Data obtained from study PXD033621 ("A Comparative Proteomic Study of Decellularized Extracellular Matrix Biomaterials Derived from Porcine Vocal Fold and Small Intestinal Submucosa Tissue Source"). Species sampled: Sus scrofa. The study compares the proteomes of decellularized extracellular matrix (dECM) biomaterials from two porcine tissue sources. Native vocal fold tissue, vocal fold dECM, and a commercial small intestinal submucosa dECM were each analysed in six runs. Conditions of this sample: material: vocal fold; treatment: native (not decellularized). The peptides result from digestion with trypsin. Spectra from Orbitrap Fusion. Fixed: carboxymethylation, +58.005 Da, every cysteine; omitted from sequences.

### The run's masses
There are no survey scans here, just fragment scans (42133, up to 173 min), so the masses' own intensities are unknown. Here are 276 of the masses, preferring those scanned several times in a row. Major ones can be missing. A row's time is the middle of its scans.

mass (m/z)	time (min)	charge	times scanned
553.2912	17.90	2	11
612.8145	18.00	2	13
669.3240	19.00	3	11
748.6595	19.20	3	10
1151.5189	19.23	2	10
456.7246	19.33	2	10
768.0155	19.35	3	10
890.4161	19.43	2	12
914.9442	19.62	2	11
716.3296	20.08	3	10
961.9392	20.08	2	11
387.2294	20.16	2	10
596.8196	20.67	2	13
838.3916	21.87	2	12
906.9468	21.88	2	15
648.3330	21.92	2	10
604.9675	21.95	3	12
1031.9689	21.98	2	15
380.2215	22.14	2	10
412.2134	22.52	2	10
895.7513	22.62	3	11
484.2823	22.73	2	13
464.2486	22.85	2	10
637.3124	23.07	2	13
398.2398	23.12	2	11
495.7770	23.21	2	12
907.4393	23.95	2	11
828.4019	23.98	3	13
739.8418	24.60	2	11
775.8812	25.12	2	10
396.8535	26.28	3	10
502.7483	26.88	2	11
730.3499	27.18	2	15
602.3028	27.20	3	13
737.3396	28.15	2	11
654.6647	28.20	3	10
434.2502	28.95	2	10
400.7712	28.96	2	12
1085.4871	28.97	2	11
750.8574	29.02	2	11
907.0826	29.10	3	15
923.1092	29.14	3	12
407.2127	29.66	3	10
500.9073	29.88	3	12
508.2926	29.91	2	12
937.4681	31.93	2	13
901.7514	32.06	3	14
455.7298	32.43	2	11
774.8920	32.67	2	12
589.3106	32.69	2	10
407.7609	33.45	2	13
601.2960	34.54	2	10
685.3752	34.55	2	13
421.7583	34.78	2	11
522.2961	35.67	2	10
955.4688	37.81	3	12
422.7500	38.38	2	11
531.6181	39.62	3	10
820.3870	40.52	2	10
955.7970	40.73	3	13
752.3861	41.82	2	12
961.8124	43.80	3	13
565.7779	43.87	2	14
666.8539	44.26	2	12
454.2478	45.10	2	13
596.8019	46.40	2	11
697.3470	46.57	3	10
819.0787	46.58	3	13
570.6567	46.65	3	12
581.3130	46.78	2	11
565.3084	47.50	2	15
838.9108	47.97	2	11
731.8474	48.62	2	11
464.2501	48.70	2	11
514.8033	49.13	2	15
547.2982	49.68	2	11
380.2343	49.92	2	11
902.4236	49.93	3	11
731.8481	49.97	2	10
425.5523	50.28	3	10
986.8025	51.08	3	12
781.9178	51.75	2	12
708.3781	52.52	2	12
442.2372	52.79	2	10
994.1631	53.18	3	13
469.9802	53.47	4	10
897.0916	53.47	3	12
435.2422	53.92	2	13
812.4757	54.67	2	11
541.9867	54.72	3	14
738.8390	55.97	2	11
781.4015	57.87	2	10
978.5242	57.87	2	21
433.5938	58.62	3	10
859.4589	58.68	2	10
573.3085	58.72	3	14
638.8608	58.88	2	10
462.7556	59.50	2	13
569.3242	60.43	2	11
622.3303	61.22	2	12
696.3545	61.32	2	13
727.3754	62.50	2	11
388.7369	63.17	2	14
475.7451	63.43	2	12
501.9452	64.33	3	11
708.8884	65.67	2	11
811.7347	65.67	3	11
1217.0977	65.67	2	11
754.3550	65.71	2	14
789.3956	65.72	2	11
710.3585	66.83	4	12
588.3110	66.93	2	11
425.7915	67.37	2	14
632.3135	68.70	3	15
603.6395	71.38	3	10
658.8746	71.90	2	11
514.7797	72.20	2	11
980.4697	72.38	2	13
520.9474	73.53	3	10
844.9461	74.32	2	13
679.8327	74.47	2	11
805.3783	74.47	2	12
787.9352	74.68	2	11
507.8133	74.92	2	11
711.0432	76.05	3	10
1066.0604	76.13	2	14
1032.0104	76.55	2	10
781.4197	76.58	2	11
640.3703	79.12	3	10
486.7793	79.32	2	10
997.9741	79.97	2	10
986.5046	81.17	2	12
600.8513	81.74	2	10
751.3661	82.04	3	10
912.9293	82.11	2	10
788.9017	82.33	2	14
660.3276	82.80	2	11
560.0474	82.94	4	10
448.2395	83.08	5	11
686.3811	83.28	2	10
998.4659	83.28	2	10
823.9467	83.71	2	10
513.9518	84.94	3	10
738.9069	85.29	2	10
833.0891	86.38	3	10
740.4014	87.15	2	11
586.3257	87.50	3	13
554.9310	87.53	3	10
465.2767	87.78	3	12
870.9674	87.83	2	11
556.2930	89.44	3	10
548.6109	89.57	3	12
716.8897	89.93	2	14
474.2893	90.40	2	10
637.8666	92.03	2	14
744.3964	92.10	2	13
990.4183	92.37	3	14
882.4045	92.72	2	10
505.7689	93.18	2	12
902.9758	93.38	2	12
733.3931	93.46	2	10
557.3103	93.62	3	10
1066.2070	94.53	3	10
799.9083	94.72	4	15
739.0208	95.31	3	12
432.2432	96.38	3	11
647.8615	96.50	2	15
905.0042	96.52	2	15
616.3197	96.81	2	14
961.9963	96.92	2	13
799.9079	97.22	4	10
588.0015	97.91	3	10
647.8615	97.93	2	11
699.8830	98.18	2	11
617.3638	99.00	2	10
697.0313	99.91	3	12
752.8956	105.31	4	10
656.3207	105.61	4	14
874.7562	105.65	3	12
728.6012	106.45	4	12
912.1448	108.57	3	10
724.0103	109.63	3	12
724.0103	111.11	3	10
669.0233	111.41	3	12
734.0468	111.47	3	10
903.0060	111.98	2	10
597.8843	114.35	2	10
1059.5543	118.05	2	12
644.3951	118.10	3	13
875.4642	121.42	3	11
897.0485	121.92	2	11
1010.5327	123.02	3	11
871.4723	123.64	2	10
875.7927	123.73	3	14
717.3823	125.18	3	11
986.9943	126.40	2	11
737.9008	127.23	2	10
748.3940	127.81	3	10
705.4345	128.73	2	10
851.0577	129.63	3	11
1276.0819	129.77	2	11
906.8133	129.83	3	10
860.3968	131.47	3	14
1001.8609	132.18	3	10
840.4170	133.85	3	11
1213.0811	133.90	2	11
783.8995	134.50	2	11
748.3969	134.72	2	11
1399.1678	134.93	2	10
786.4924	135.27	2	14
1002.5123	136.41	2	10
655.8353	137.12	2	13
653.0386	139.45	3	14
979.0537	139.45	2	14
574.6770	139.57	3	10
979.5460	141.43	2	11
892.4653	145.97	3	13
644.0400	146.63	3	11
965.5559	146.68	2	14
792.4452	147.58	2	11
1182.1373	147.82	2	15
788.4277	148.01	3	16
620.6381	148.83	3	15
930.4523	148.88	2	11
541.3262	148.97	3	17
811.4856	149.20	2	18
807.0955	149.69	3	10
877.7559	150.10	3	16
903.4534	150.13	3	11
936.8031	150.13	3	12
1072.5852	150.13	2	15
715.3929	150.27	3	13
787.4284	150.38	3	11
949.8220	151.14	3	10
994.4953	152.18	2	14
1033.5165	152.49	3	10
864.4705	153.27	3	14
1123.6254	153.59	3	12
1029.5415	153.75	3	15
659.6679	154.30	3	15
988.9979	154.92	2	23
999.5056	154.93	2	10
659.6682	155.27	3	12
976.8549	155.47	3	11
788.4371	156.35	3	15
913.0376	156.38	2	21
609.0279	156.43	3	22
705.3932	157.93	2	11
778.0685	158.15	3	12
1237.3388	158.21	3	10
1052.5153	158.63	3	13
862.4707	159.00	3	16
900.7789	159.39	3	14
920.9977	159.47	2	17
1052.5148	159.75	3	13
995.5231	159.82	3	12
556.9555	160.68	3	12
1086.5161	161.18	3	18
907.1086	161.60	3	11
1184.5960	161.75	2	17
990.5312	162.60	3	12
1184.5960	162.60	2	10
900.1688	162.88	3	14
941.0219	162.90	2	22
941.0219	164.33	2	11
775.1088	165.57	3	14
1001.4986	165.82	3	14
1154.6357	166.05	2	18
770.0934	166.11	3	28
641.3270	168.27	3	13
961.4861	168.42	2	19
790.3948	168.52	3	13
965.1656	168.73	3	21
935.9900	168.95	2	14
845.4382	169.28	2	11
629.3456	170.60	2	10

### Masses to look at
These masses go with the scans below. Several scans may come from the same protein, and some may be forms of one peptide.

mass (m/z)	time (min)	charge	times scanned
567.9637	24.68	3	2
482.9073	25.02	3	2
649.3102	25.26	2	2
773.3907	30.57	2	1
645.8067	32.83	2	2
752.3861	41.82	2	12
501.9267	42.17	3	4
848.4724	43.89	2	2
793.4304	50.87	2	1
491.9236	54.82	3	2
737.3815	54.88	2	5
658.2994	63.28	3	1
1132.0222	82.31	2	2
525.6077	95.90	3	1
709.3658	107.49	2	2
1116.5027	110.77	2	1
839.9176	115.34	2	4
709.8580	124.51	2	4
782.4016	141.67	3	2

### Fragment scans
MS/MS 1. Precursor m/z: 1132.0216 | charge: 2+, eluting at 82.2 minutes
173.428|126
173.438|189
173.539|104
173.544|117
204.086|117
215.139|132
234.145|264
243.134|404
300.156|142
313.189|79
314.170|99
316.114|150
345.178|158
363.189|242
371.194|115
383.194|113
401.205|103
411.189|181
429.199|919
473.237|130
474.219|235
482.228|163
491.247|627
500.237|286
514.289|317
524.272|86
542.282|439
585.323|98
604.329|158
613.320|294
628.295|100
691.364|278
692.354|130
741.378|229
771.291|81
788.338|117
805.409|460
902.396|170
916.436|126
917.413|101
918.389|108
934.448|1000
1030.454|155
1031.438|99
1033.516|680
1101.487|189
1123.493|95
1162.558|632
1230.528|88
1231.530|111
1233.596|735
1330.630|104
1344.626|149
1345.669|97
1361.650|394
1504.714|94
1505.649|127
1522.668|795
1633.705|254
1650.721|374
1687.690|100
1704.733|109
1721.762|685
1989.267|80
Explained peaks: {"234.15": "y2 +SK", "363.19": "y3 +E", "491.25": "y4 +Q", "604.33": "y5 +I", "691.36": "y6 +S", "805.41": "y7 +N", "934.45": "y8 +E", "1033.52": "y9 +V", "1162.56": "y10 +E", "1233.60": "y11 +A", "1361.65": "y12 +Q", "1522.67": "y13 +C", "1650.72": "y14 +Q", "1721.76": "y15 +A", "243.13": "b2 +LE", "314.17": "b3 +A", "429.20": "b4 +D", "542.28": "b5 +I", "613.32": "b6 +A", "741.38": "b7 +Q", "902.40": "b8 +C", "1030.45": "b9 +Q", "1101.49": "b10 +A", "1230.53": "b11 +E", "345.18": "y3-H2O", "473.24": "y4-H2O", "474.22": "y4-NH3", "916.44": "y8-H2O", "917.41": "y8-NH3", "1344.63": "y12-NH3", "1505.65": "y13-NH3", "1633.71": "y14-NH3", "1704.73": "y15-NH3", "411.19": "b4-H2O", "524.27": "b5-H2O", "215.14": "a2", "401.21": "a4", "514.29": "a5", "585.32": "a6", "300.16": "internal ADI", "313.19": "internal IAQ", "316.11": "internal EAD", "371.19": "internal IQE", "1231.53": "b11 iso1"}
Rank 1: LEADIAQCQAEVENSIQESK (prob. 0.99)
Protein: Myosin-13 (MYH13, A0A8D1LN01)

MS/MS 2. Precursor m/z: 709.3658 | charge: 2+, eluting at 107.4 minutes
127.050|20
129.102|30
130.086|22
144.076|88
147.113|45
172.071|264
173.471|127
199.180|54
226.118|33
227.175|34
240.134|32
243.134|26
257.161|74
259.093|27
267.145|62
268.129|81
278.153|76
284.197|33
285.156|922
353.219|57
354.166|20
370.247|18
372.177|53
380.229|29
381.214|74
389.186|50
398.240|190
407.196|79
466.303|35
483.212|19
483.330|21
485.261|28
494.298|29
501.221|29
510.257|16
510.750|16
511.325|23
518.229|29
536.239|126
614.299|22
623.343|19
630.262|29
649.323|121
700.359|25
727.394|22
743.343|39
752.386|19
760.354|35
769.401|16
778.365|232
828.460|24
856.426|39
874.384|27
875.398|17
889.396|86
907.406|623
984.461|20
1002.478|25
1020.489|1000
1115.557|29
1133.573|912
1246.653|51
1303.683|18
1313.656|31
Explained peaks: {"147.11": "y1 +K", "278.15": "y2 +M", "407.20": "y3 +E", "536.24": "y4 +E", "649.32": "y5 +L", "778.37": "y6 +E", "907.41": "y7 +E", "1020.49": "y8 +L", "510.75": "y8^2", "1133.57": "y9 +L", "1246.65": "y10 +L", "1303.68": "y11 +G", "172.07": "b2 +NG", "285.16": "b3 +L", "398.24": "b4 +L", "511.33": "b5 +L", "769.40": "b7 +EE", "129.10": "y1-H2O", "130.09": "y1-NH3", "389.19": "y3-H2O", "518.23": "y4-H2O", "760.35": "y6-H2O", "889.40": "y7-H2O", "1002.48": "y8-H2O", "1115.56": "y9-H2O", "267.15": "b3-H2O", "268.13": "b3-NH3", "380.23": "b4-H2O", "381.21": "b4-NH3", "494.30": "b5-NH3", "623.34": "b6-NH3", "752.39": "b7-NH3", "144.08": "a2", "257.16": "a3", "370.25": "a4", "483.33": "a5", "700.36": "precursor-H2O^2", "199.18": "internal LL-CO", "227.18": "internal LL", "243.13": "internal LE", "259.09": "internal EE", "284.20": "internal GLL", "354.17": "internal LEE-H2O", "372.18": "internal LEE", "485.26": "internal LLEE", "501.22": "internal EELE"}
Rank 1: NGLLLEELEEMK (prob. 0.99)
Protein: Myosin-13 (MYH13, A0A8D1LN01)

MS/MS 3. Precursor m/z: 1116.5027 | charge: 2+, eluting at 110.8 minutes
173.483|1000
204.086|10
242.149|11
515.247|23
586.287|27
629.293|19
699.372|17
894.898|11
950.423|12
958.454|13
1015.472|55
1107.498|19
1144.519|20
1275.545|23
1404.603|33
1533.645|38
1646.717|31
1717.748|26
Explained peaks: {"629.29": "y5", "958.45": "y8 +SLE", "1015.47": "y9 +G", "1144.52": "y10 +E", "1275.55": "y11 +M", "1404.60": "y12 +E", "1533.65": "y13 +E", "1646.72": "y14 +L", "1717.75": "y15 +A", "894.90": "y16^2 +A", "515.25": "b5", "586.29": "b6 +A", "699.37": "b7 +L", "950.42": "y17-NH3^2", "1107.50": "precursor-H2O^2"}
Rank 1: SDLQAALEEMEGSLEHEESK (prob. 0.99)
Protein: Myosin-13 (MYH13, A0A8D1LN01)

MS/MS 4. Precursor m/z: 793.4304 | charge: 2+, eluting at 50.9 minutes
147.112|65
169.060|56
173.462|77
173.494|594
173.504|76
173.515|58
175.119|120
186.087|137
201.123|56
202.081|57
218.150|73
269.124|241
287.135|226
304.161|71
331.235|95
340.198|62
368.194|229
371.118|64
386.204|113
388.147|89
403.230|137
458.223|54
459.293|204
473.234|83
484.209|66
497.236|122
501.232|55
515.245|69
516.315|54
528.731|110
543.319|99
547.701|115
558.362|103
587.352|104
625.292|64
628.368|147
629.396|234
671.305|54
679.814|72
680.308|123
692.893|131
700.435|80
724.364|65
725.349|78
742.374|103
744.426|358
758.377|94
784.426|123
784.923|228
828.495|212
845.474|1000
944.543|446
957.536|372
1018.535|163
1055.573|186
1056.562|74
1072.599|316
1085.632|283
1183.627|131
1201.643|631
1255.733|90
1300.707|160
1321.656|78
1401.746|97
Explained peaks: {"175.12": "y1 +R", "304.16": "y2 +E", "403.23": "y3 +V", "516.32": "y4 +I", "587.35": "y5 +A", "700.44": "y6 +L", "828.50": "y7 +Q", "957.54": "y8 +E", "1085.63": "y9 +K", "543.32": "y9^2", "1255.73": "y11 +GL", "628.37": "y11^2", "692.89": "y12^2 +E", "202.08": "b2 +SN", "388.15": "b4 +EG", "501.23": "b5 +L", "1183.63": "b11", "287.14": "y2-NH3", "386.20": "y3-NH3", "371.12": "b4-NH3", "484.21": "b5-NH3", "473.23": "a5", "784.43": "precursor-H2O^2", "784.92": "precursor-NH3^2"}
Rank 1: SNEGLKEQLAIVER (prob. 0.99)
Protein: Myosin-13 (MYH13, A0A8D1LN01)

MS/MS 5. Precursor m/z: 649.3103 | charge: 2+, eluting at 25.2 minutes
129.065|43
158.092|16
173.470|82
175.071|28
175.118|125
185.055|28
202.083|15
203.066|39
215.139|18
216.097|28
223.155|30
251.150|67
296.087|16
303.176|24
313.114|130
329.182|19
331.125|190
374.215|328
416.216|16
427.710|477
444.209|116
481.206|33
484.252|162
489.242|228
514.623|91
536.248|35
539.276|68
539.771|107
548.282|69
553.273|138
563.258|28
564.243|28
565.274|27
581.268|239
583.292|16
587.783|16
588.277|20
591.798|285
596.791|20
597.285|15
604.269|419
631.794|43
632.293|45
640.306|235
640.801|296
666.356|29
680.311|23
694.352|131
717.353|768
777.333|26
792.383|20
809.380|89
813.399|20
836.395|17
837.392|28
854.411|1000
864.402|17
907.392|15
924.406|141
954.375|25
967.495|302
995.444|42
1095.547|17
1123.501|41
Explained peaks: {"175.12": "y1 +R", "303.18": "y2 +Q", "374.22": "y3 +A", "489.24": "y4 +D", "604.27": "y5 +D", "717.35": "y6 +L", "854.41": "y7 +H", "427.71": "y7^2", "967.50": "y8 +L", "484.25": "y8^2", "1095.55": "y9 +Q", "548.28": "y9^2", "591.80": "y10^2 +S", "203.07": "b2 +DS", "331.13": "b3 +Q", "444.21": "b4 +L", "581.27": "b5 +H", "694.35": "b6 +L", "809.38": "b7 +D", "924.41": "b8 +D", "995.44": "b9 +A", "1123.50": "b10 +Q", "158.09": "y1-NH3", "836.40": "y7-H2O", "837.39": "y7-NH3", "539.28": "y9-H2O^2", "539.77": "y9-NH3^2", "185.06": "b2-H2O", "313.11": "b3-H2O", "563.26": "b5-H2O", "564.24": "b5-NH3", "175.07": "a2", "416.22": "a4", "553.27": "a5", "666.36": "a6", "640.31": "precursor-H2O^2", "640.80": "precursor-NH3^2", "216.10": "internal SQ", "223.16": "internal LH-CO", "251.15": "internal LH", "329.18": "internal SQL", "481.21": "internal HLDD"}
Rank 1: DSQLHLDDAQR (prob. 0.99)
Protein: Myosin-13 (MYH13, A0A8D1LN01)

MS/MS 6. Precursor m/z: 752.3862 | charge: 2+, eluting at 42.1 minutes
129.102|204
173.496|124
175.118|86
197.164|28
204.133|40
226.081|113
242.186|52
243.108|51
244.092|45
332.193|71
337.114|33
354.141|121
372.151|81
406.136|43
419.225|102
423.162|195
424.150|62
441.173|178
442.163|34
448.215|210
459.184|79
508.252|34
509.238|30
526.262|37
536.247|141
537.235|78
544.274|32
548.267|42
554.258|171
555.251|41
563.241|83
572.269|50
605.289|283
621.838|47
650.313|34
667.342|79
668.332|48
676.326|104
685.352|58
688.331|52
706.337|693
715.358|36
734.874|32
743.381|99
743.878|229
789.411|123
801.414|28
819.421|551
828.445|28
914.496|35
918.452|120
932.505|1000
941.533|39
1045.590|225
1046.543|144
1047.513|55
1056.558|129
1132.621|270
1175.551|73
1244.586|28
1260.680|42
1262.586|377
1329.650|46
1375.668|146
Explained peaks: {"175.12": "y1 +R", "448.22": "y4 +ASD", "563.24": "y5 +D", "676.33": "y6 +L", "789.41": "y7 +L", "918.45": "y8 +E", "1175.55": "y10 +EQ", "1262.59": "y11 +S", "1375.67": "y12 +L", "242.19": "b2 +KL", "715.36": "b6", "828.45": "b7 +L", "941.53": "b8 +L", "1056.56": "b9 +D", "1329.65": "b12 +ASD", "743.38": "precursor-H2O^2", "743.88": "precursor-NH3^2"}
Rank 1: KLSEQELLDASDR (prob. 0.99)
Protein: Myosin-13 (MYH13, A0A8D1LN01)

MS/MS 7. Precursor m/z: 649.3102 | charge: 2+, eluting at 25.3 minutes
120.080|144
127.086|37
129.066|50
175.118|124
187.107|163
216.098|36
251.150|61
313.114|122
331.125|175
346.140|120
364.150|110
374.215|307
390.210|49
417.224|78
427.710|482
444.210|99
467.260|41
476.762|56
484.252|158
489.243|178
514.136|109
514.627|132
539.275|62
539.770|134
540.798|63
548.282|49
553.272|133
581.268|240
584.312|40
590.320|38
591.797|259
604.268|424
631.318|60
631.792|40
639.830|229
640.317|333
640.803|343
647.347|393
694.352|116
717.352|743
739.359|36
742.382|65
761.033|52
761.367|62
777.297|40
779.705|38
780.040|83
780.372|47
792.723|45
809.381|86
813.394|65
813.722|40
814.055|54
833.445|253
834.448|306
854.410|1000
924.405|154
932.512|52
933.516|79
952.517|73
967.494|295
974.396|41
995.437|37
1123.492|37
Same precursor as scan 5 and at about the same time. The peaks in common include scan 5's y5, y6, y7, y7^2, y8, y8^2, y9^2 and y10^2.
Explained peaks: {"175.12": "y1 +R", "374.22": "y3 +AQ", "489.24": "y4 +D", "604.27": "y5 +D", "717.35": "y6 +L", "854.41": "y7 +H", "427.71": "y7^2", "967.49": "y8 +L", "484.25": "y8^2", "548.28": "y9^2 +Q", "591.80": "y10^2 +S", "331.13": "b3 +DSQ", "444.21": "b4 +L", "581.27": "b5 +H", "694.35": "b6 +L", "809.38": "b7 +D", "924.41": "b8 +D", "995.44": "b9 +A", "1123.49": "b10 +Q", "539.28": "y9-H2O^2", "539.77": "y9-NH3^2", "313.11": "b3-H2O", "553.27": "a5", "640.80": "precursor-NH3^2", "216.10": "internal SQ", "251.15": "internal LH"}
Rank 1: DSQLHLDDAQR (prob. 0.99)
Protein: Myosin-13 (MYH13, A0A8D1LN01)

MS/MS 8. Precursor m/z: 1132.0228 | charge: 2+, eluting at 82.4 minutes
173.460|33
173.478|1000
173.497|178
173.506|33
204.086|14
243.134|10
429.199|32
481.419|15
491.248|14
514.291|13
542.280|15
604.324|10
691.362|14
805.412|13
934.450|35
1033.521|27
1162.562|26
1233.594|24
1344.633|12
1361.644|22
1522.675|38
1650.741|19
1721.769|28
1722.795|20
Same precursor as scan 1 and at about the same time. Shared peaks include that scan's y8, y9, y10, y11, y12, y13, y14 and y15.
Explained peaks: {"491.25": "y4", "604.32": "y5 +I", "691.36": "y6 +S", "805.41": "y7 +N", "934.45": "y8 +E", "1033.52": "y9 +V", "1162.56": "y10 +E", "1233.59": "y11 +A", "1361.64": "y12 +Q", "1522.68": "y13 +C", "1650.74": "y14 +Q", "1721.77": "y15 +A", "243.13": "b2 +LE", "429.20": "b4 +AD", "542.28": "b5 +I", "1344.63": "y12-NH3", "514.29": "a5"}
Rank 1: LEADIAQCQAEVENSIQESK (prob. 0.99)
Protein: Myosin-13 (MYH13, A0A8D1LN01)

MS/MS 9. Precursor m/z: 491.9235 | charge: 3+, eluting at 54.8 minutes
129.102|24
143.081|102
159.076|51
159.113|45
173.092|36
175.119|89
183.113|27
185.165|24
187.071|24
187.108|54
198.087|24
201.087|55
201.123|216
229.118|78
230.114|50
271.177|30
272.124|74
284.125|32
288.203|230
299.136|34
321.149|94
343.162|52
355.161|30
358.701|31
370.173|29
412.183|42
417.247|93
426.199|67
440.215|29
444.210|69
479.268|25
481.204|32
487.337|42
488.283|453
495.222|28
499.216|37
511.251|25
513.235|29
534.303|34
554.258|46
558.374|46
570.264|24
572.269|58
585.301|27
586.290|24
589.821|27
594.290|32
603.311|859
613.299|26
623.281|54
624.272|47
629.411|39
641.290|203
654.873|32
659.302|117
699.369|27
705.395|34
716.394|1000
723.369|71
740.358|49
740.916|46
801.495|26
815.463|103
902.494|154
Explained peaks: {"175.12": "y1 +R", "288.20": "y2 +I", "417.25": "y3 +E", "488.28": "y4 +A", "603.31": "y5 +D", "716.39": "y6 +L", "358.70": "y6^2", "815.46": "y7 +V", "902.49": "y8 +S", "143.08": "b2 +AA", "272.12": "b3 +E", "343.16": "b4 +A", "444.21": "b5 +T", "572.27": "b6 +Q", "659.30": "b7 +S", "271.18": "y2-NH3", "585.30": "y5-H2O", "699.37": "y6-NH3", "426.20": "b5-H2O", "554.26": "b6-H2O", "641.29": "b7-H2O", "740.36": "b8-H2O", "159.08": "internal DA-CO", "159.11": "internal SV-CO", "173.09": "internal AT", "187.07": "internal DA", "187.11": "internal SV", "201.09": "internal AE", "201.12": "internal LD-CO", "229.12": "internal LD", "230.11": "internal TQ"}
Rank 1: AAEATQSVLDAEIR (prob. 0.99)
Protein: Myosin-13 (MYH13, A0A8D1LN01)

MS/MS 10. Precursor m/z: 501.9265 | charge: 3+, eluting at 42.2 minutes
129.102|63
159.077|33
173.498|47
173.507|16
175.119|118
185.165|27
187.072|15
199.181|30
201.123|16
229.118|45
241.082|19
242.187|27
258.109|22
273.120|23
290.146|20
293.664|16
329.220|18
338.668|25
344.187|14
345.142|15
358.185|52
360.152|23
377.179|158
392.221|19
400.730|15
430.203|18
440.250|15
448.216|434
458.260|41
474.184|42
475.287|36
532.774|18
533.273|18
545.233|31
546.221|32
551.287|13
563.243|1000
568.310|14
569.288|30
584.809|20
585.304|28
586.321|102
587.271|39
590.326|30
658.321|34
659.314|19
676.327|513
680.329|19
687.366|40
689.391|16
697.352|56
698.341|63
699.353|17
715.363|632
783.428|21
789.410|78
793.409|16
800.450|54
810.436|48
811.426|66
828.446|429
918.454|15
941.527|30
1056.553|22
The same neutral mass as scan 6, in a different charge state and at about the same time. Shared peaks include scan 6's b8, b9, y1, y4, y5, y6, y7 and y8.
Explained peaks: {"175.12": "y1 +R", "290.15": "y2 +D", "377.18": "y3 +S", "448.22": "y4 +A", "563.24": "y5 +D", "676.33": "y6 +L", "338.67": "y6^2", "789.41": "y7 +L", "918.45": "y8 +E", "242.19": "b2 +KL", "329.22": "b3 +S", "458.26": "b4 +E", "586.32": "b5 +Q", "293.66": "b5^2", "715.36": "b6 +E", "358.19": "b6^2", "828.45": "b7 +L", "941.53": "b8 +L", "1056.55": "b9 +D", "273.12": "y2-NH3", "360.15": "y3-NH3", "430.20": "y4-H2O", "545.23": "y5-H2O", "546.22": "y5-NH3", "658.32": "y6-H2O", "440.25": "b4-H2O", "568.31": "b5-H2O", "569.29": "b5-NH3", "697.35": "b6-H2O", "698.34": "b6-NH3", "810.44": "b7-H2O", "811.43": "b7-NH3", "687.37": "a6", "800.45": "a7", "159.08": "internal AS", "187.07": "internal DA", "201.12": "internal LS", "229.12": "internal LD", "258.11": "internal EQ", "345.14": "internal SEQ", "474.18": "internal SEQE"}
Rank 1: KLSEQELLDASDR (prob. 0.99)
Protein: Myosin-13 (MYH13, A0A8D1LN01)

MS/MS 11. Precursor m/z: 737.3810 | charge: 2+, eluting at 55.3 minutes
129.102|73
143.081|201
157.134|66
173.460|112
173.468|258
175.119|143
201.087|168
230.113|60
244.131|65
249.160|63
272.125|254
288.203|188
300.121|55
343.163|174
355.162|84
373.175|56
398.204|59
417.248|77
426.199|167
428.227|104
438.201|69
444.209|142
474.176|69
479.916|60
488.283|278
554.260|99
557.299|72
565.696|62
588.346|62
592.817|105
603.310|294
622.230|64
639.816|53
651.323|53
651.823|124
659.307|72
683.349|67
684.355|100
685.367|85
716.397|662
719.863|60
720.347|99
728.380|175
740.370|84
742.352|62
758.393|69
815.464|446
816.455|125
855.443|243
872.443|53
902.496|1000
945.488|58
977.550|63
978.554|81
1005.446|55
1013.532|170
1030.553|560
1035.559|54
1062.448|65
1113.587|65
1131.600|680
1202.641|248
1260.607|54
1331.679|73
The same neutral mass as scan 9, in a different charge state. Recurring here: scan 9's y1, y2, y3, y4, y5, y6, y7 and y8.
Explained peaks: {"175.12": "y1 +R", "288.20": "y2 +I", "417.25": "y3 +E", "488.28": "y4 +A", "603.31": "y5 +D", "716.40": "y6 +L", "815.46": "y7 +V", "902.50": "y8 +S", "1030.55": "y9 +Q", "1131.60": "y10 +T", "1202.64": "y11 +A", "1331.68": "y12 +E", "143.08": "b2 +AA", "272.13": "b3 +E", "343.16": "b4 +A", "444.21": "b5 +T", "659.31": "b7 +QS", "1013.53": "y9-NH3", "1113.59": "y10-H2O", "557.30": "y10-H2O^2", "592.82": "y11-H2O^2", "426.20": "b5-H2O", "554.26": "b6-H2O", "244.13": "a3", "728.38": "precursor-H2O^2", "201.09": "internal AE", "230.11": "internal TQ", "373.18": "internal AEAT"}
Rank 1: AAEATQSVLDAEIR (prob. 0.99)
Protein: Myosin-13 (MYH13, A0A8D1LN01)

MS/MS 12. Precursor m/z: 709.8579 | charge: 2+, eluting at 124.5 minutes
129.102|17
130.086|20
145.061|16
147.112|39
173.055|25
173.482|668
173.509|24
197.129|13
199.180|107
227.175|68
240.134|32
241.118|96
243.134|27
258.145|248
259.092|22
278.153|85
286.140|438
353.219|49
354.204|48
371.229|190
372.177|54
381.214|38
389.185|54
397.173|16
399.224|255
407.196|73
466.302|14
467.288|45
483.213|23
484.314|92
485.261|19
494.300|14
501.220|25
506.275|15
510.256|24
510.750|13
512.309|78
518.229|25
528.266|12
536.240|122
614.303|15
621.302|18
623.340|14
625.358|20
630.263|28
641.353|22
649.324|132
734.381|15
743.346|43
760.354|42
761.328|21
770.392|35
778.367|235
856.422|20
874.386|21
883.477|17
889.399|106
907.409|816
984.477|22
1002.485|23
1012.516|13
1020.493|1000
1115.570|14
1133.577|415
Against scan 2, the neutral mass is about 0.98 Da heavier. Recurring here: that scan's y3, y4, y5, y6, y7, y8, y8^2 and y9. Moved by the same mass: that scan's b2 to 173.06, b3 to 286.14, b4 to 399.22, b5 to 512.31, b7 to 770.39.
Explained peaks: {"147.11": "y1 +K", "278.15": "y2 +M", "407.20": "y3 +E", "536.24": "y4 +E", "649.32": "y5 +L", "778.37": "y6 +E", "907.41": "y7 +E", "1020.49": "y8 +L", "510.75": "y8^2", "1133.58": "y9 +L", "173.06": "b2 +N(+0.98)G", "286.14": "b3 +L", "399.22": "b4 +L", "512.31": "b5 +L", "641.35": "b6 +E", "770.39": "b7 +E", "883.48": "b8 +L", "1012.52": "b9 +E", "129.10": "y1-H2O", "130.09": "y1-NH3", "389.19": "y3-H2O", "518.23": "y4-H2O", "760.35": "y6-H2O", "889.40": "y7-H2O", "1002.49": "y8-H2O", "1115.57": "y9-H2O", "381.21": "b4-H2O", "494.30": "b5-H2O", "623.34": "b6-H2O", "145.06": "a2", "258.15": "a3", "371.23": "a4", "484.31": "a5", "199.18": "internal LL-CO", "227.18": "internal LL", "243.13": "internal LE", "259.09": "internal EE", "372.18": "internal LEE", "485.26": "internal LLEE", "501.22": "internal EELE"}
Rank 1: N(+0.98)GLLLEELEEMK (prob. 0.99)
Protein: Myosin-13 (MYH13, A0A8D1LN01)

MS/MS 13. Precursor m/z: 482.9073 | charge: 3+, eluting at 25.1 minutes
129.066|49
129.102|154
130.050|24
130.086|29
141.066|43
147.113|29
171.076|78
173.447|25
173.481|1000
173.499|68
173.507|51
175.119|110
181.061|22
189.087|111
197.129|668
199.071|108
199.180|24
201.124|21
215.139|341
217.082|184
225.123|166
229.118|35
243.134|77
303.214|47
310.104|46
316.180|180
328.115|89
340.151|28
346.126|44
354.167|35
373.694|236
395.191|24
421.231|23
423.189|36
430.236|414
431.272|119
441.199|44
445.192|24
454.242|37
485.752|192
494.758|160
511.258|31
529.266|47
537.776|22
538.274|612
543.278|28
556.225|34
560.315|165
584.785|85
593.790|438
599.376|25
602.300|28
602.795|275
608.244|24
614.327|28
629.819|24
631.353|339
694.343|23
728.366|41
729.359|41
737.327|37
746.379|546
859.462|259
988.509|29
Explained peaks: {"175.12": "y1 +R", "303.21": "y2 +K", "431.27": "y3 +Q", "560.32": "y4 +E", "631.35": "y5 +A", "316.18": "y5^2", "746.38": "y6 +D", "373.69": "y6^2", "859.46": "y7 +L", "430.24": "y7^2", "988.51": "y8 +E", "494.76": "y8^2", "538.27": "y9^2 +S", "602.80": "y10^2 +E", "243.13": "b2 +EL", "614.33": "y5-NH3", "728.37": "y6-H2O", "729.36": "y6-NH3", "421.23": "y7-H2O^2", "485.75": "y8-H2O^2", "529.27": "y9-H2O^2", "593.79": "y10-H2O^2", "225.12": "b2-H2O", "354.17": "b3-H2O", "441.20": "b4-H2O", "215.14": "a2", "189.09": "internal ES-CO", "199.07": "internal ES-H2O", "201.12": "internal LD-CO", "217.08": "internal ES", "229.12": "internal LD", "328.12": "internal ESE-H2O", "346.13": "internal ESE", "445.19": "internal SELD"}
Rank 1: ELESELDAEQKR (prob. 0.99)
Protein: Myosin-13 (MYH13, A0A8D1LN01)

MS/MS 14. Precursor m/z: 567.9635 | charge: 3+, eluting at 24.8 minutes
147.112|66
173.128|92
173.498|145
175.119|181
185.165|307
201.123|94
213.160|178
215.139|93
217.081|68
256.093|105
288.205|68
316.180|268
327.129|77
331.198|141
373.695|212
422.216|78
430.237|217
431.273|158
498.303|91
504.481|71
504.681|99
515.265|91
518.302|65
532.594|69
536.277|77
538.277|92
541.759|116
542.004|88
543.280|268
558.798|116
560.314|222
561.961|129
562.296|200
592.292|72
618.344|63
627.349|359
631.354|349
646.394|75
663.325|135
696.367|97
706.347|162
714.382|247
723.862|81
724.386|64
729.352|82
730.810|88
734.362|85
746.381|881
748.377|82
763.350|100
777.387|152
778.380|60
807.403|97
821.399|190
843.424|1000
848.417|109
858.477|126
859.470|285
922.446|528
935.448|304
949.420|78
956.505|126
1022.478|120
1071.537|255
Against scan 13, this peptide measures about 255.17 Da heavier. The peaks in common include scan 13's y4, y5, y5^2, y6, y6^2, y7, y7^2 and y9^2. Moved by the same mass: that scan's b2 to 498.30 (b4 here).
Explained peaks: {"175.12": "y1 +R", "431.27": "y3 +QK", "560.31": "y4 +E", "631.35": "y5 +A", "316.18": "y5^2", "746.38": "y6 +D", "373.70": "y6^2", "859.47": "y7 +L", "430.24": "y7^2", "538.28": "y9^2 +SE", "723.86": "y12^2 +ELE", "498.30": "b4", "627.35": "b5 +E", "714.38": "b6 +S", "843.42": "b7 +E", "422.22": "b7^2", "956.51": "b8 +L", "1071.54": "b9 +D", "536.28": "b9^2", "729.35": "y6-NH3", "696.37": "b6-H2O", "561.96": "precursor-H2O^3", "562.30": "precursor-NH3^3", "217.08": "internal ES"}
Rank 1: VRELESELDAEQKR (prob. 0.99)
Protein: Myosin-13 (MYH13, A0A8D1LN01)

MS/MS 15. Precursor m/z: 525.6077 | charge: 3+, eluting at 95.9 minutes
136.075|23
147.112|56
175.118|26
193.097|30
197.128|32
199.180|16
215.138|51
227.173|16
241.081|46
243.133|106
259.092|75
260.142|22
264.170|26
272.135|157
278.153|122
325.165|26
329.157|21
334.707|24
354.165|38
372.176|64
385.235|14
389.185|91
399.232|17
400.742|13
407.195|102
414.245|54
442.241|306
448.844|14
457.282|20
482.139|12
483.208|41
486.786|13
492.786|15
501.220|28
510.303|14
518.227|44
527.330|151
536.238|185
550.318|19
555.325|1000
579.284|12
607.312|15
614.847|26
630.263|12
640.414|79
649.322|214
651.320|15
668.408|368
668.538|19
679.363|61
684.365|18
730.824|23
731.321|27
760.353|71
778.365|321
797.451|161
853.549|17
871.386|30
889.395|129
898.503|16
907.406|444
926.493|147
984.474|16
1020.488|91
Compared with scan 12, the neutral mass is about 156.10 Da heavier. Recurring here: scan 12's y1, y2, y3, y4, y5, y6, y7 and y8. Shifted by that mass: scan 12's b2 to 329.16 (b3 here), b3 to 442.24 (b4 here), b4 to 555.33 (b5 here), b5 to 668.41 (b6 here), b6 to 797.45 (b7 here).
Explained peaks: {"147.11": "y1 +K", "278.15": "y2 +M", "407.20": "y3 +E", "536.24": "y4 +E", "649.32": "y5 +L", "325.17": "y5^2", "778.37": "y6 +E", "907.41": "y7 +E", "1020.49": "y8 +L", "272.14": "b2 +RN(+0.98)", "329.16": "b3 +G", "442.24": "b4 +L", "555.33": "b5 +L", "668.41": "b6 +L", "334.71": "b6^2", "797.45": "b7 +E", "399.23": "b7^2", "926.49": "b8 +E", "260.14": "y2-H2O", "389.19": "y3-H2O", "518.23": "y4-H2O", "760.35": "y6-H2O", "889.40": "y7-H2O", "414.25": "a4", "527.33": "a5", "640.41": "a6", "898.50": "a8", "199.18": "internal LL-CO", "215.14": "internal LE-CO", "227.17": "internal LL", "241.08": "internal EE-H2O", "243.13": "internal LE", "259.09": "internal EE", "354.17": "internal LEE-H2O", "372.18": "internal LEE", "501.22": "internal EELE"}
Rank 1: RN(+0.98)GLLLEELEEMK (prob. 0.99)
Protein: Myosin-13 (MYH13, A0A8D1LN01)

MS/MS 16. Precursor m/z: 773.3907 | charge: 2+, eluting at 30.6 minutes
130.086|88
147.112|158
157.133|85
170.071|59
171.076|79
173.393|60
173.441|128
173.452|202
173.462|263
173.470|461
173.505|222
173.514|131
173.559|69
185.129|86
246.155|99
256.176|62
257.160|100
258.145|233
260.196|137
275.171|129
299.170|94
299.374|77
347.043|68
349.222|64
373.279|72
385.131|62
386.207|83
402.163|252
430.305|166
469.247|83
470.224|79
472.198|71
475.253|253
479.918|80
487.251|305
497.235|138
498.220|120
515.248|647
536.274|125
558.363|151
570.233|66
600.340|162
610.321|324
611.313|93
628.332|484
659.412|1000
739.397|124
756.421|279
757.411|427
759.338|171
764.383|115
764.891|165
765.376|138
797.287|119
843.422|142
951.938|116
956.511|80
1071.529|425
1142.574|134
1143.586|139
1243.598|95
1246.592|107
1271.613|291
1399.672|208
Compared with scan 14, the neutral mass is about 156.10 Da lighter. The peaks in common include that scan's b7, b8, b9 and b9^2. Shifted by that mass: that scan's y3 to 275.17 (y2 here), y5 to 475.25 (y4 here).
Explained peaks: {"147.11": "y1 +K", "275.17": "y2 +Q", "475.25": "y4 +AE", "256.18": "b2 +VR", "843.42": "b7", "956.51": "b8 +L", "1071.53": "b9 +D", "536.27": "b9^2", "1142.57": "b10 +A", "1271.61": "b11 +E", "1399.67": "b12 +Q", "130.09": "y1-NH3", "257.16": "y2-H2O", "258.15": "y2-NH3", "386.21": "y3-H2O", "610.32": "b5-NH3", "764.38": "precursor-H2O^2", "764.89": "precursor-NH3^2", "1143.59": "b10 iso1"}
Rank 1: VRELESELDAEQK (prob. 0.99)
Protein: Myosin-13 (MYH13, A0A8D1LN01)

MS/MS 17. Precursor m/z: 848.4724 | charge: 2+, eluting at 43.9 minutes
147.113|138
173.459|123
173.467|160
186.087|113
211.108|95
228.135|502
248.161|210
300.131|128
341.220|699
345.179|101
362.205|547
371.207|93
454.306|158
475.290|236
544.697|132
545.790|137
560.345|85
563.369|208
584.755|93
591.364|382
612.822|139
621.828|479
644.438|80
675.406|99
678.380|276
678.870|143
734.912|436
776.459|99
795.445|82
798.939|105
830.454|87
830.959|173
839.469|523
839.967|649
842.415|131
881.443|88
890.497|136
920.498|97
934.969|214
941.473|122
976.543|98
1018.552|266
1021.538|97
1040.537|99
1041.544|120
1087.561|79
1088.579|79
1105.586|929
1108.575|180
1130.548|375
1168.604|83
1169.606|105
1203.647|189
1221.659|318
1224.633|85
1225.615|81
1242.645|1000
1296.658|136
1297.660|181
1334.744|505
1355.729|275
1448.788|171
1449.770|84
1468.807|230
Explained peaks: {"147.11": "y1 +K", "248.16": "y2 +T", "362.21": "y3 +N", "475.29": "y4 +I", "675.41": "y6 +SL", "776.46": "y7 +T", "890.50": "y8 +N", "1018.55": "y9 +Q", "1105.59": "y10 +S", "1242.65": "y11 +H", "621.83": "y11^2", "1355.73": "y12 +L", "1468.81": "y13 +L", "734.91": "y13^2", "798.94": "y14^2 +Q", "228.14": "b2 +VQ", "341.22": "b3 +L", "454.31": "b4 +L", "591.36": "b5 +H", "920.50": "b8 +SQN", "1021.54": "b9 +T", "1108.58": "b10 +S", "1221.66": "b11 +L", "1334.74": "b12 +I", "1448.79": "b13 +N", "345.18": "y3-NH3", "1224.63": "y11-H2O", "1225.62": "y11-NH3", "612.82": "y11-H2O^2", "211.11": "b2-NH3", "545.79": "b10-H2O^2", "1203.65": "b11-H2O", "563.37": "a5", "839.47": "precursor-H2O^2", "839.97": "precursor-NH3^2"}
Rank 1: VQLLHSQNTSLINTK (prob. 0.99)
Protein: Myosin-13 (MYH13, A0A8D1LN01)
Apparently also in the isolation window: GQNVQQVM(+15.99)YATGALAK, charge 2, m/z 847.93; its peaks: b2 186.09, b3 300.13, y6 560.35, y9 941.47, y11 1168.60, y12 1296.66

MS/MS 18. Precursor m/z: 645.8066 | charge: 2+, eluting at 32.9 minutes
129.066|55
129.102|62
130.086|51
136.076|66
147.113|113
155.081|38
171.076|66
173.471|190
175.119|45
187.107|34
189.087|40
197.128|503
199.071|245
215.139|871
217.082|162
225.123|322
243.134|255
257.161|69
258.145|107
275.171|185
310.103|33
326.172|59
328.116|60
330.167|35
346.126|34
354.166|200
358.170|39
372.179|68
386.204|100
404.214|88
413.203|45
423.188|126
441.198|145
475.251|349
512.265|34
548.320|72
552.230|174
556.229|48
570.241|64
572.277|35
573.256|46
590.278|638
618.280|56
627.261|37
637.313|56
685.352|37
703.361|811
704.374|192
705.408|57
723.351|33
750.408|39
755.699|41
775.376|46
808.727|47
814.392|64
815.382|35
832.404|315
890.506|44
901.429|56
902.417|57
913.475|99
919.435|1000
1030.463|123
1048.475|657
Against scan 13, this peptide measures about 156.10 Da lighter. Recurring here: scan 13's b2. Shifted by that mass: scan 13's y2 to 147.11 (y1 here), y3 to 275.17 (y2 here), y4 to 404.21 (y3 here), y5 to 475.25 (y4 here), y6 to 590.28 (y5 here).
Explained peaks: {"147.11": "y1 +K", "275.17": "y2 +Q", "404.21": "y3 +E", "475.25": "y4 +A", "590.28": "y5 +D", "703.36": "y6 +L", "832.40": "y7 +E", "919.44": "y8 +S", "1048.48": "y9 +E", "243.13": "b2 +EL", "372.18": "b3 +E", "129.10": "y1-H2O", "130.09": "y1-NH3", "257.16": "y2-H2O", "258.15": "y2-NH3", "386.20": "y3-H2O", "573.26": "y5-NH3", "685.35": "y6-H2O", "814.39": "y7-H2O", "815.38": "y7-NH3", "901.43": "y8-H2O", "902.42": "y8-NH3", "1030.46": "y9-H2O", "225.12": "b2-H2O", "354.17": "b3-H2O", "441.20": "b4-H2O", "570.24": "b5-H2O", "215.14": "a2", "189.09": "internal ES-CO", "199.07": "internal ES-H2O", "217.08": "internal ES", "328.12": "internal ESE-H2O", "330.17": "internal LES", "346.13": "internal ESE"}
Rank 1: ELESELDAEQK (prob. 0.99)
Protein: Myosin-13 (MYH13, A0A8D1LN01)

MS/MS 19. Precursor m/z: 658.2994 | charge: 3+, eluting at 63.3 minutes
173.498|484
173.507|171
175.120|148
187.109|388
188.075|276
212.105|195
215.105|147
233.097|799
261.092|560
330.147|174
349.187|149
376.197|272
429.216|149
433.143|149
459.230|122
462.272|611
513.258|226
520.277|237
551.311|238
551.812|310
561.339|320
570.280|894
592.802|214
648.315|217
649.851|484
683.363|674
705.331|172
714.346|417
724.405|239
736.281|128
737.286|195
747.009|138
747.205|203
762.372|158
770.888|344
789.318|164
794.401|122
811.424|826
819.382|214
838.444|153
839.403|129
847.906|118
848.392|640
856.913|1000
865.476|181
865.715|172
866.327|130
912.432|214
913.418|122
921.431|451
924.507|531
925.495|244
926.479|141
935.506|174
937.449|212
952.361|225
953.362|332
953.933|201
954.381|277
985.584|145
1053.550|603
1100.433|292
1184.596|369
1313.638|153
Explained peaks: {"175.12": "y1 +R", "376.20": "y3 +SN", "513.26": "y4 +H", "570.28": "y5 +G", "683.36": "y6 +L", "811.42": "y7 +Q", "924.51": "y8 +I", "1053.55": "y9 +E", "1184.60": "y10 +M", "592.80": "y10^2", "1313.64": "y11 +E", "714.35": "y12^2 +N", "770.89": "y13^2 +L", "856.91": "y15^2 +GD", "921.43": "y16^2 +E", "261.09": "b2 +ME", "433.14": "b4 +GD", "789.32": "b7 +LNE", "794.40": "y7-NH3", "648.32": "y11-H2O^2", "762.37": "y13-NH3^2", "847.91": "y15-H2O^2", "848.39": "y15-NH3^2", "912.43": "y16-H2O^2", "233.10": "a2"}
Rank 1: MEGDLNEMEIQLGHSNR (prob. 0.99)
Protein: Myosin-13 (MYH13, A0A8D1LN01)

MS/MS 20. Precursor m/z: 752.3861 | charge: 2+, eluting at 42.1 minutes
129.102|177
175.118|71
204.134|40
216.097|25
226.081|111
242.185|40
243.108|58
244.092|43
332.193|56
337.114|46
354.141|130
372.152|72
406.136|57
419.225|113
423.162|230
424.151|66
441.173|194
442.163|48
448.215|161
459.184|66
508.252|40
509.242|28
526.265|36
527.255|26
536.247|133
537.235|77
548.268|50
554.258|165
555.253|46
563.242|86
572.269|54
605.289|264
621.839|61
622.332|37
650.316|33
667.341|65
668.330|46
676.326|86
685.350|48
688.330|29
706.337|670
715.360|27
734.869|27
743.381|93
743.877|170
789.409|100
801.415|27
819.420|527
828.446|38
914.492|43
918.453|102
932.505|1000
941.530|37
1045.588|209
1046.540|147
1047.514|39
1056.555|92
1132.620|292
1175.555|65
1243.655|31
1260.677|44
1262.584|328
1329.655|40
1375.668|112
Same neutral mass as scan 10, in a different charge state and at about the same time. Shared peaks include that scan's b8, b9, y1, y4, y5, y6, y7 and y8.
Explained peaks: {"175.12": "y1 +R", "448.22": "y4 +ASD", "563.24": "y5 +D", "676.33": "y6 +L", "789.41": "y7 +L", "918.45": "y8 +E", "1175.56": "y10 +EQ", "1262.58": "y11 +S", "1375.67": "y12 +L", "242.19": "b2 +KL", "715.36": "b6", "828.45": "b7 +L", "941.53": "b8 +L", "1056.56": "b9 +D", "1329.66": "b12 +ASD", "743.38": "precursor-H2O^2", "743.88": "precursor-NH3^2"}
Rank 1: KLSEQELLDASDR (prob. 0.99)
Protein: Myosin-13 (MYH13, A0A8D1LN01)

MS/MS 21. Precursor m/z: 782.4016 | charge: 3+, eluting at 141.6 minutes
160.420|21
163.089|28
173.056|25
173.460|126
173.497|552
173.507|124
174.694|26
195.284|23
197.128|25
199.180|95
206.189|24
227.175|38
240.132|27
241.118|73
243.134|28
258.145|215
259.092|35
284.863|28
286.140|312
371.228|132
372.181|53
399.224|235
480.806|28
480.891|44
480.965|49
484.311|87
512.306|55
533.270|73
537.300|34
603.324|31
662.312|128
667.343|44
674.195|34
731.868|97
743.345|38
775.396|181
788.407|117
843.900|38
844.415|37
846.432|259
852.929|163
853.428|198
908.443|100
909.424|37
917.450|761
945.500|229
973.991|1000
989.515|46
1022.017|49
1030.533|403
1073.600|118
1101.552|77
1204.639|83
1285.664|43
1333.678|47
Against scan 12, the neutral mass is about 926.48 Da heavier. Recurring here: scan 12's b2, b3, b4 and b5. Moved by the same mass, divided by the ion's charge: scan 12's y1 to 1073.60 (y9 here), y2 to 1204.64 (y10 here), y3 to 1333.68 (y11 here), y8^2 to 973.99 (y16^2 here).
Explained peaks: {"533.27": "y4", "662.31": "y5 +E", "775.40": "y6 +L", "846.43": "y7 +A", "945.50": "y8 +V", "1073.60": "y9 +K", "537.30": "y9^2", "1204.64": "y10 +M", "1333.68": "y11 +E", "667.34": "y11^2", "731.87": "y12^2 +E", "788.41": "y13^2 +L", "852.93": "y14^2 +E", "917.45": "y15^2 +E", "973.99": "y16^2 +L", "1030.53": "y17^2 +L", "173.06": "b2 +N(+0.98)G", "286.14": "b3 +L", "399.22": "b4 +L", "512.31": "b5 +L", "844.42": "y14-NH3^2", "908.44": "y15-H2O^2", "1022.02": "y17-NH3^2", "258.15": "a3", "371.23": "a4", "484.31": "a5", "199.18": "internal LL-CO", "227.18": "internal LL", "243.13": "internal LE", "259.09": "internal EE", "853.43": "y14^2 iso1"}
Rank 1: N(+0.98)GLLLEELEEMKVALEQTER (prob. 0.98)
Protein: Myosin-13 (MYH13, A0A8D1LN01)

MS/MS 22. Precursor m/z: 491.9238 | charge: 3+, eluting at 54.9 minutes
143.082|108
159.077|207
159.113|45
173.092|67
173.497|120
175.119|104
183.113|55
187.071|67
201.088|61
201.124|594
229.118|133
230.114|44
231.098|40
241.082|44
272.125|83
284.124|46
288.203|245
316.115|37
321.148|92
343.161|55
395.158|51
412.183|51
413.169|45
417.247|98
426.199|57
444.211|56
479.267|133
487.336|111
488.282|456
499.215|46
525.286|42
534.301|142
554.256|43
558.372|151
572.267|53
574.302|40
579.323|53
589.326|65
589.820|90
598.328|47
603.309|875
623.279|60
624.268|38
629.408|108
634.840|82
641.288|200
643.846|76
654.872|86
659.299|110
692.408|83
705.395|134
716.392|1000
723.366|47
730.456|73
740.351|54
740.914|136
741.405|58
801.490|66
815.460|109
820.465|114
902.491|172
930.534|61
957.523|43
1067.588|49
The same precursor as scan 9 and at about the same time. Recurring here: that scan's y1, y2, y3, y4, y5, y6, y7 and y8.
Explained peaks: {"175.12": "y1 +R", "288.20": "y2 +I", "417.25": "y3 +E", "488.28": "y4 +A", "603.31": "y5 +D", "716.39": "y6 +L", "815.46": "y7 +V", "902.49": "y8 +S", "143.08": "b2 +AA", "272.13": "b3 +E", "343.16": "b4 +A", "444.21": "b5 +T", "572.27": "b6 +Q", "659.30": "b7 +S", "426.20": "b5-H2O", "554.26": "b6-H2O", "641.29": "b7-H2O", "740.35": "b8-H2O", "159.08": "internal DA-CO", "173.09": "internal AT", "187.07": "internal DA", "201.09": "internal AE", "201.12": "internal LD-CO", "229.12": "internal LD", "230.11": "internal TQ", "316.12": "internal DAE"}
Rank 1: AAEATQSVLDAEIR (prob. 0.99)
Protein: Myosin-13 (MYH13, A0A8D1LN01)

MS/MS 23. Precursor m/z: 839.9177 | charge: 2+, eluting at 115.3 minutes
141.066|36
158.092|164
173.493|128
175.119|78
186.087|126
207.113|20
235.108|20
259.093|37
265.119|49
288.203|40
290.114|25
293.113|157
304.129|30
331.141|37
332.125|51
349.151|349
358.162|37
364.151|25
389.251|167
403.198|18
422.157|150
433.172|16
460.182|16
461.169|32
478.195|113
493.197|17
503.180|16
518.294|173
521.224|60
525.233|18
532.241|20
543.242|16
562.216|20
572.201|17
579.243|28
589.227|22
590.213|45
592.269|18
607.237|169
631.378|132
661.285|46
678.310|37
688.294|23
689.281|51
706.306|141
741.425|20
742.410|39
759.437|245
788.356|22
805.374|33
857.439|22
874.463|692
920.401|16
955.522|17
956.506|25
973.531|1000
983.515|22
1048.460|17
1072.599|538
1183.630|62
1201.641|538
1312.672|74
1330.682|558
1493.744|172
Explained peaks: {"175.12": "y1 +R", "288.20": "y2 +L", "389.25": "y3 +T", "518.29": "y4 +E", "631.38": "y5 +L", "759.44": "y6 +Q", "874.46": "y7 +D", "973.53": "y8 +V", "1072.60": "y9 +V", "1201.64": "y10 +E", "1330.68": "y11 +E", "1493.74": "y12 +Y", "186.09": "b2 +NA", "349.15": "b3 +Y", "478.20": "b4 +E", "607.24": "b5 +E", "706.31": "b6 +V", "805.37": "b7 +V", "920.40": "b8 +D", "1048.46": "b9 +Q", "741.43": "y6-H2O", "742.41": "y6-NH3", "857.44": "y7-NH3", "955.52": "y8-H2O", "956.51": "y8-NH3", "1183.63": "y10-H2O", "1312.67": "y11-H2O", "331.14": "b3-H2O", "332.13": "b3-NH3", "460.18": "b4-H2O", "461.17": "b4-NH3", "589.23": "b5-H2O", "590.21": "b5-NH3", "688.29": "b6-H2O", "689.28": "b6-NH3", "158.09": "a2", "579.24": "a5", "678.31": "a6", "207.11": "internal AY-CO", "235.11": "internal AY", "259.09": "internal EE", "265.12": "internal YE-CO", "293.11": "internal YE", "358.16": "internal EEV", "364.15": "internal AYE", "422.16": "internal YEE", "493.20": "internal AYEE", "521.22": "internal YEEV"}
Rank 1: NAYEEVVDQLETLR (prob. 0.99)
Protein: Myosin-13 (MYH13, A0A8D1LN01)

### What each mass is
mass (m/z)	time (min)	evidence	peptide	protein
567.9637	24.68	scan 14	VRELESELDAEQKR	MYH13
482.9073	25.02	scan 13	ELESELDAEQKR	MYH13
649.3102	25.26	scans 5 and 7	DSQLHLDDAQR	MYH13
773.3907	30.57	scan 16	VRELESELDAEQK	MYH13
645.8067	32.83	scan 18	ELESELDAEQK	MYH13
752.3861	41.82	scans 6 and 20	KLSEQELLDASDR	MYH13
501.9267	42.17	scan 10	KLSEQELLDASDR	MYH13
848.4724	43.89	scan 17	VQLLHSQNTSLINTK	MYH13
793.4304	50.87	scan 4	SNEGLKEQLAIVER	MYH13
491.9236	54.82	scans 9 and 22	AAEATQSVLDAEIR	MYH13
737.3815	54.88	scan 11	AAEATQSVLDAEIR	MYH13
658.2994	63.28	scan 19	MEGDLNEMEIQLGHSNR	MYH13
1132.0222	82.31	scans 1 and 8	LEADIAQCQAEVENSIQESK	MYH13
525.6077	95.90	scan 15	RN(+0.98)GLLLEELEEMK	MYH13
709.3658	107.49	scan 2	NGLLLEELEEMK	MYH13
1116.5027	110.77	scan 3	SDLQAALEEMEGSLEHEESK	MYH13
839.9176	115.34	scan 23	NAYEEVVDQLETLR	MYH13
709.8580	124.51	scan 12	N(+0.98)GLLLEELEEMK	MYH13
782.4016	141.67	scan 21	N(+0.98)GLLLEELEEMKVALEQTER	MYH13

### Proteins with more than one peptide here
- Scans 1, 2, 3, 4, 5, 6, 7, 8, 9, 10, 11, 12, 13, 14, 15, 16, 17, 18, 19, 20, 21, 22 and 23: 16 peptides of Myosin-13 (MYH13, A0A8D1LN01). These scans cover residues 1490-1503, 1542-1561, 1597-1610, 1622-1638, 1656-1701, 1704-1731, 1734-1753 and 1823-1836 of its 1938 residues.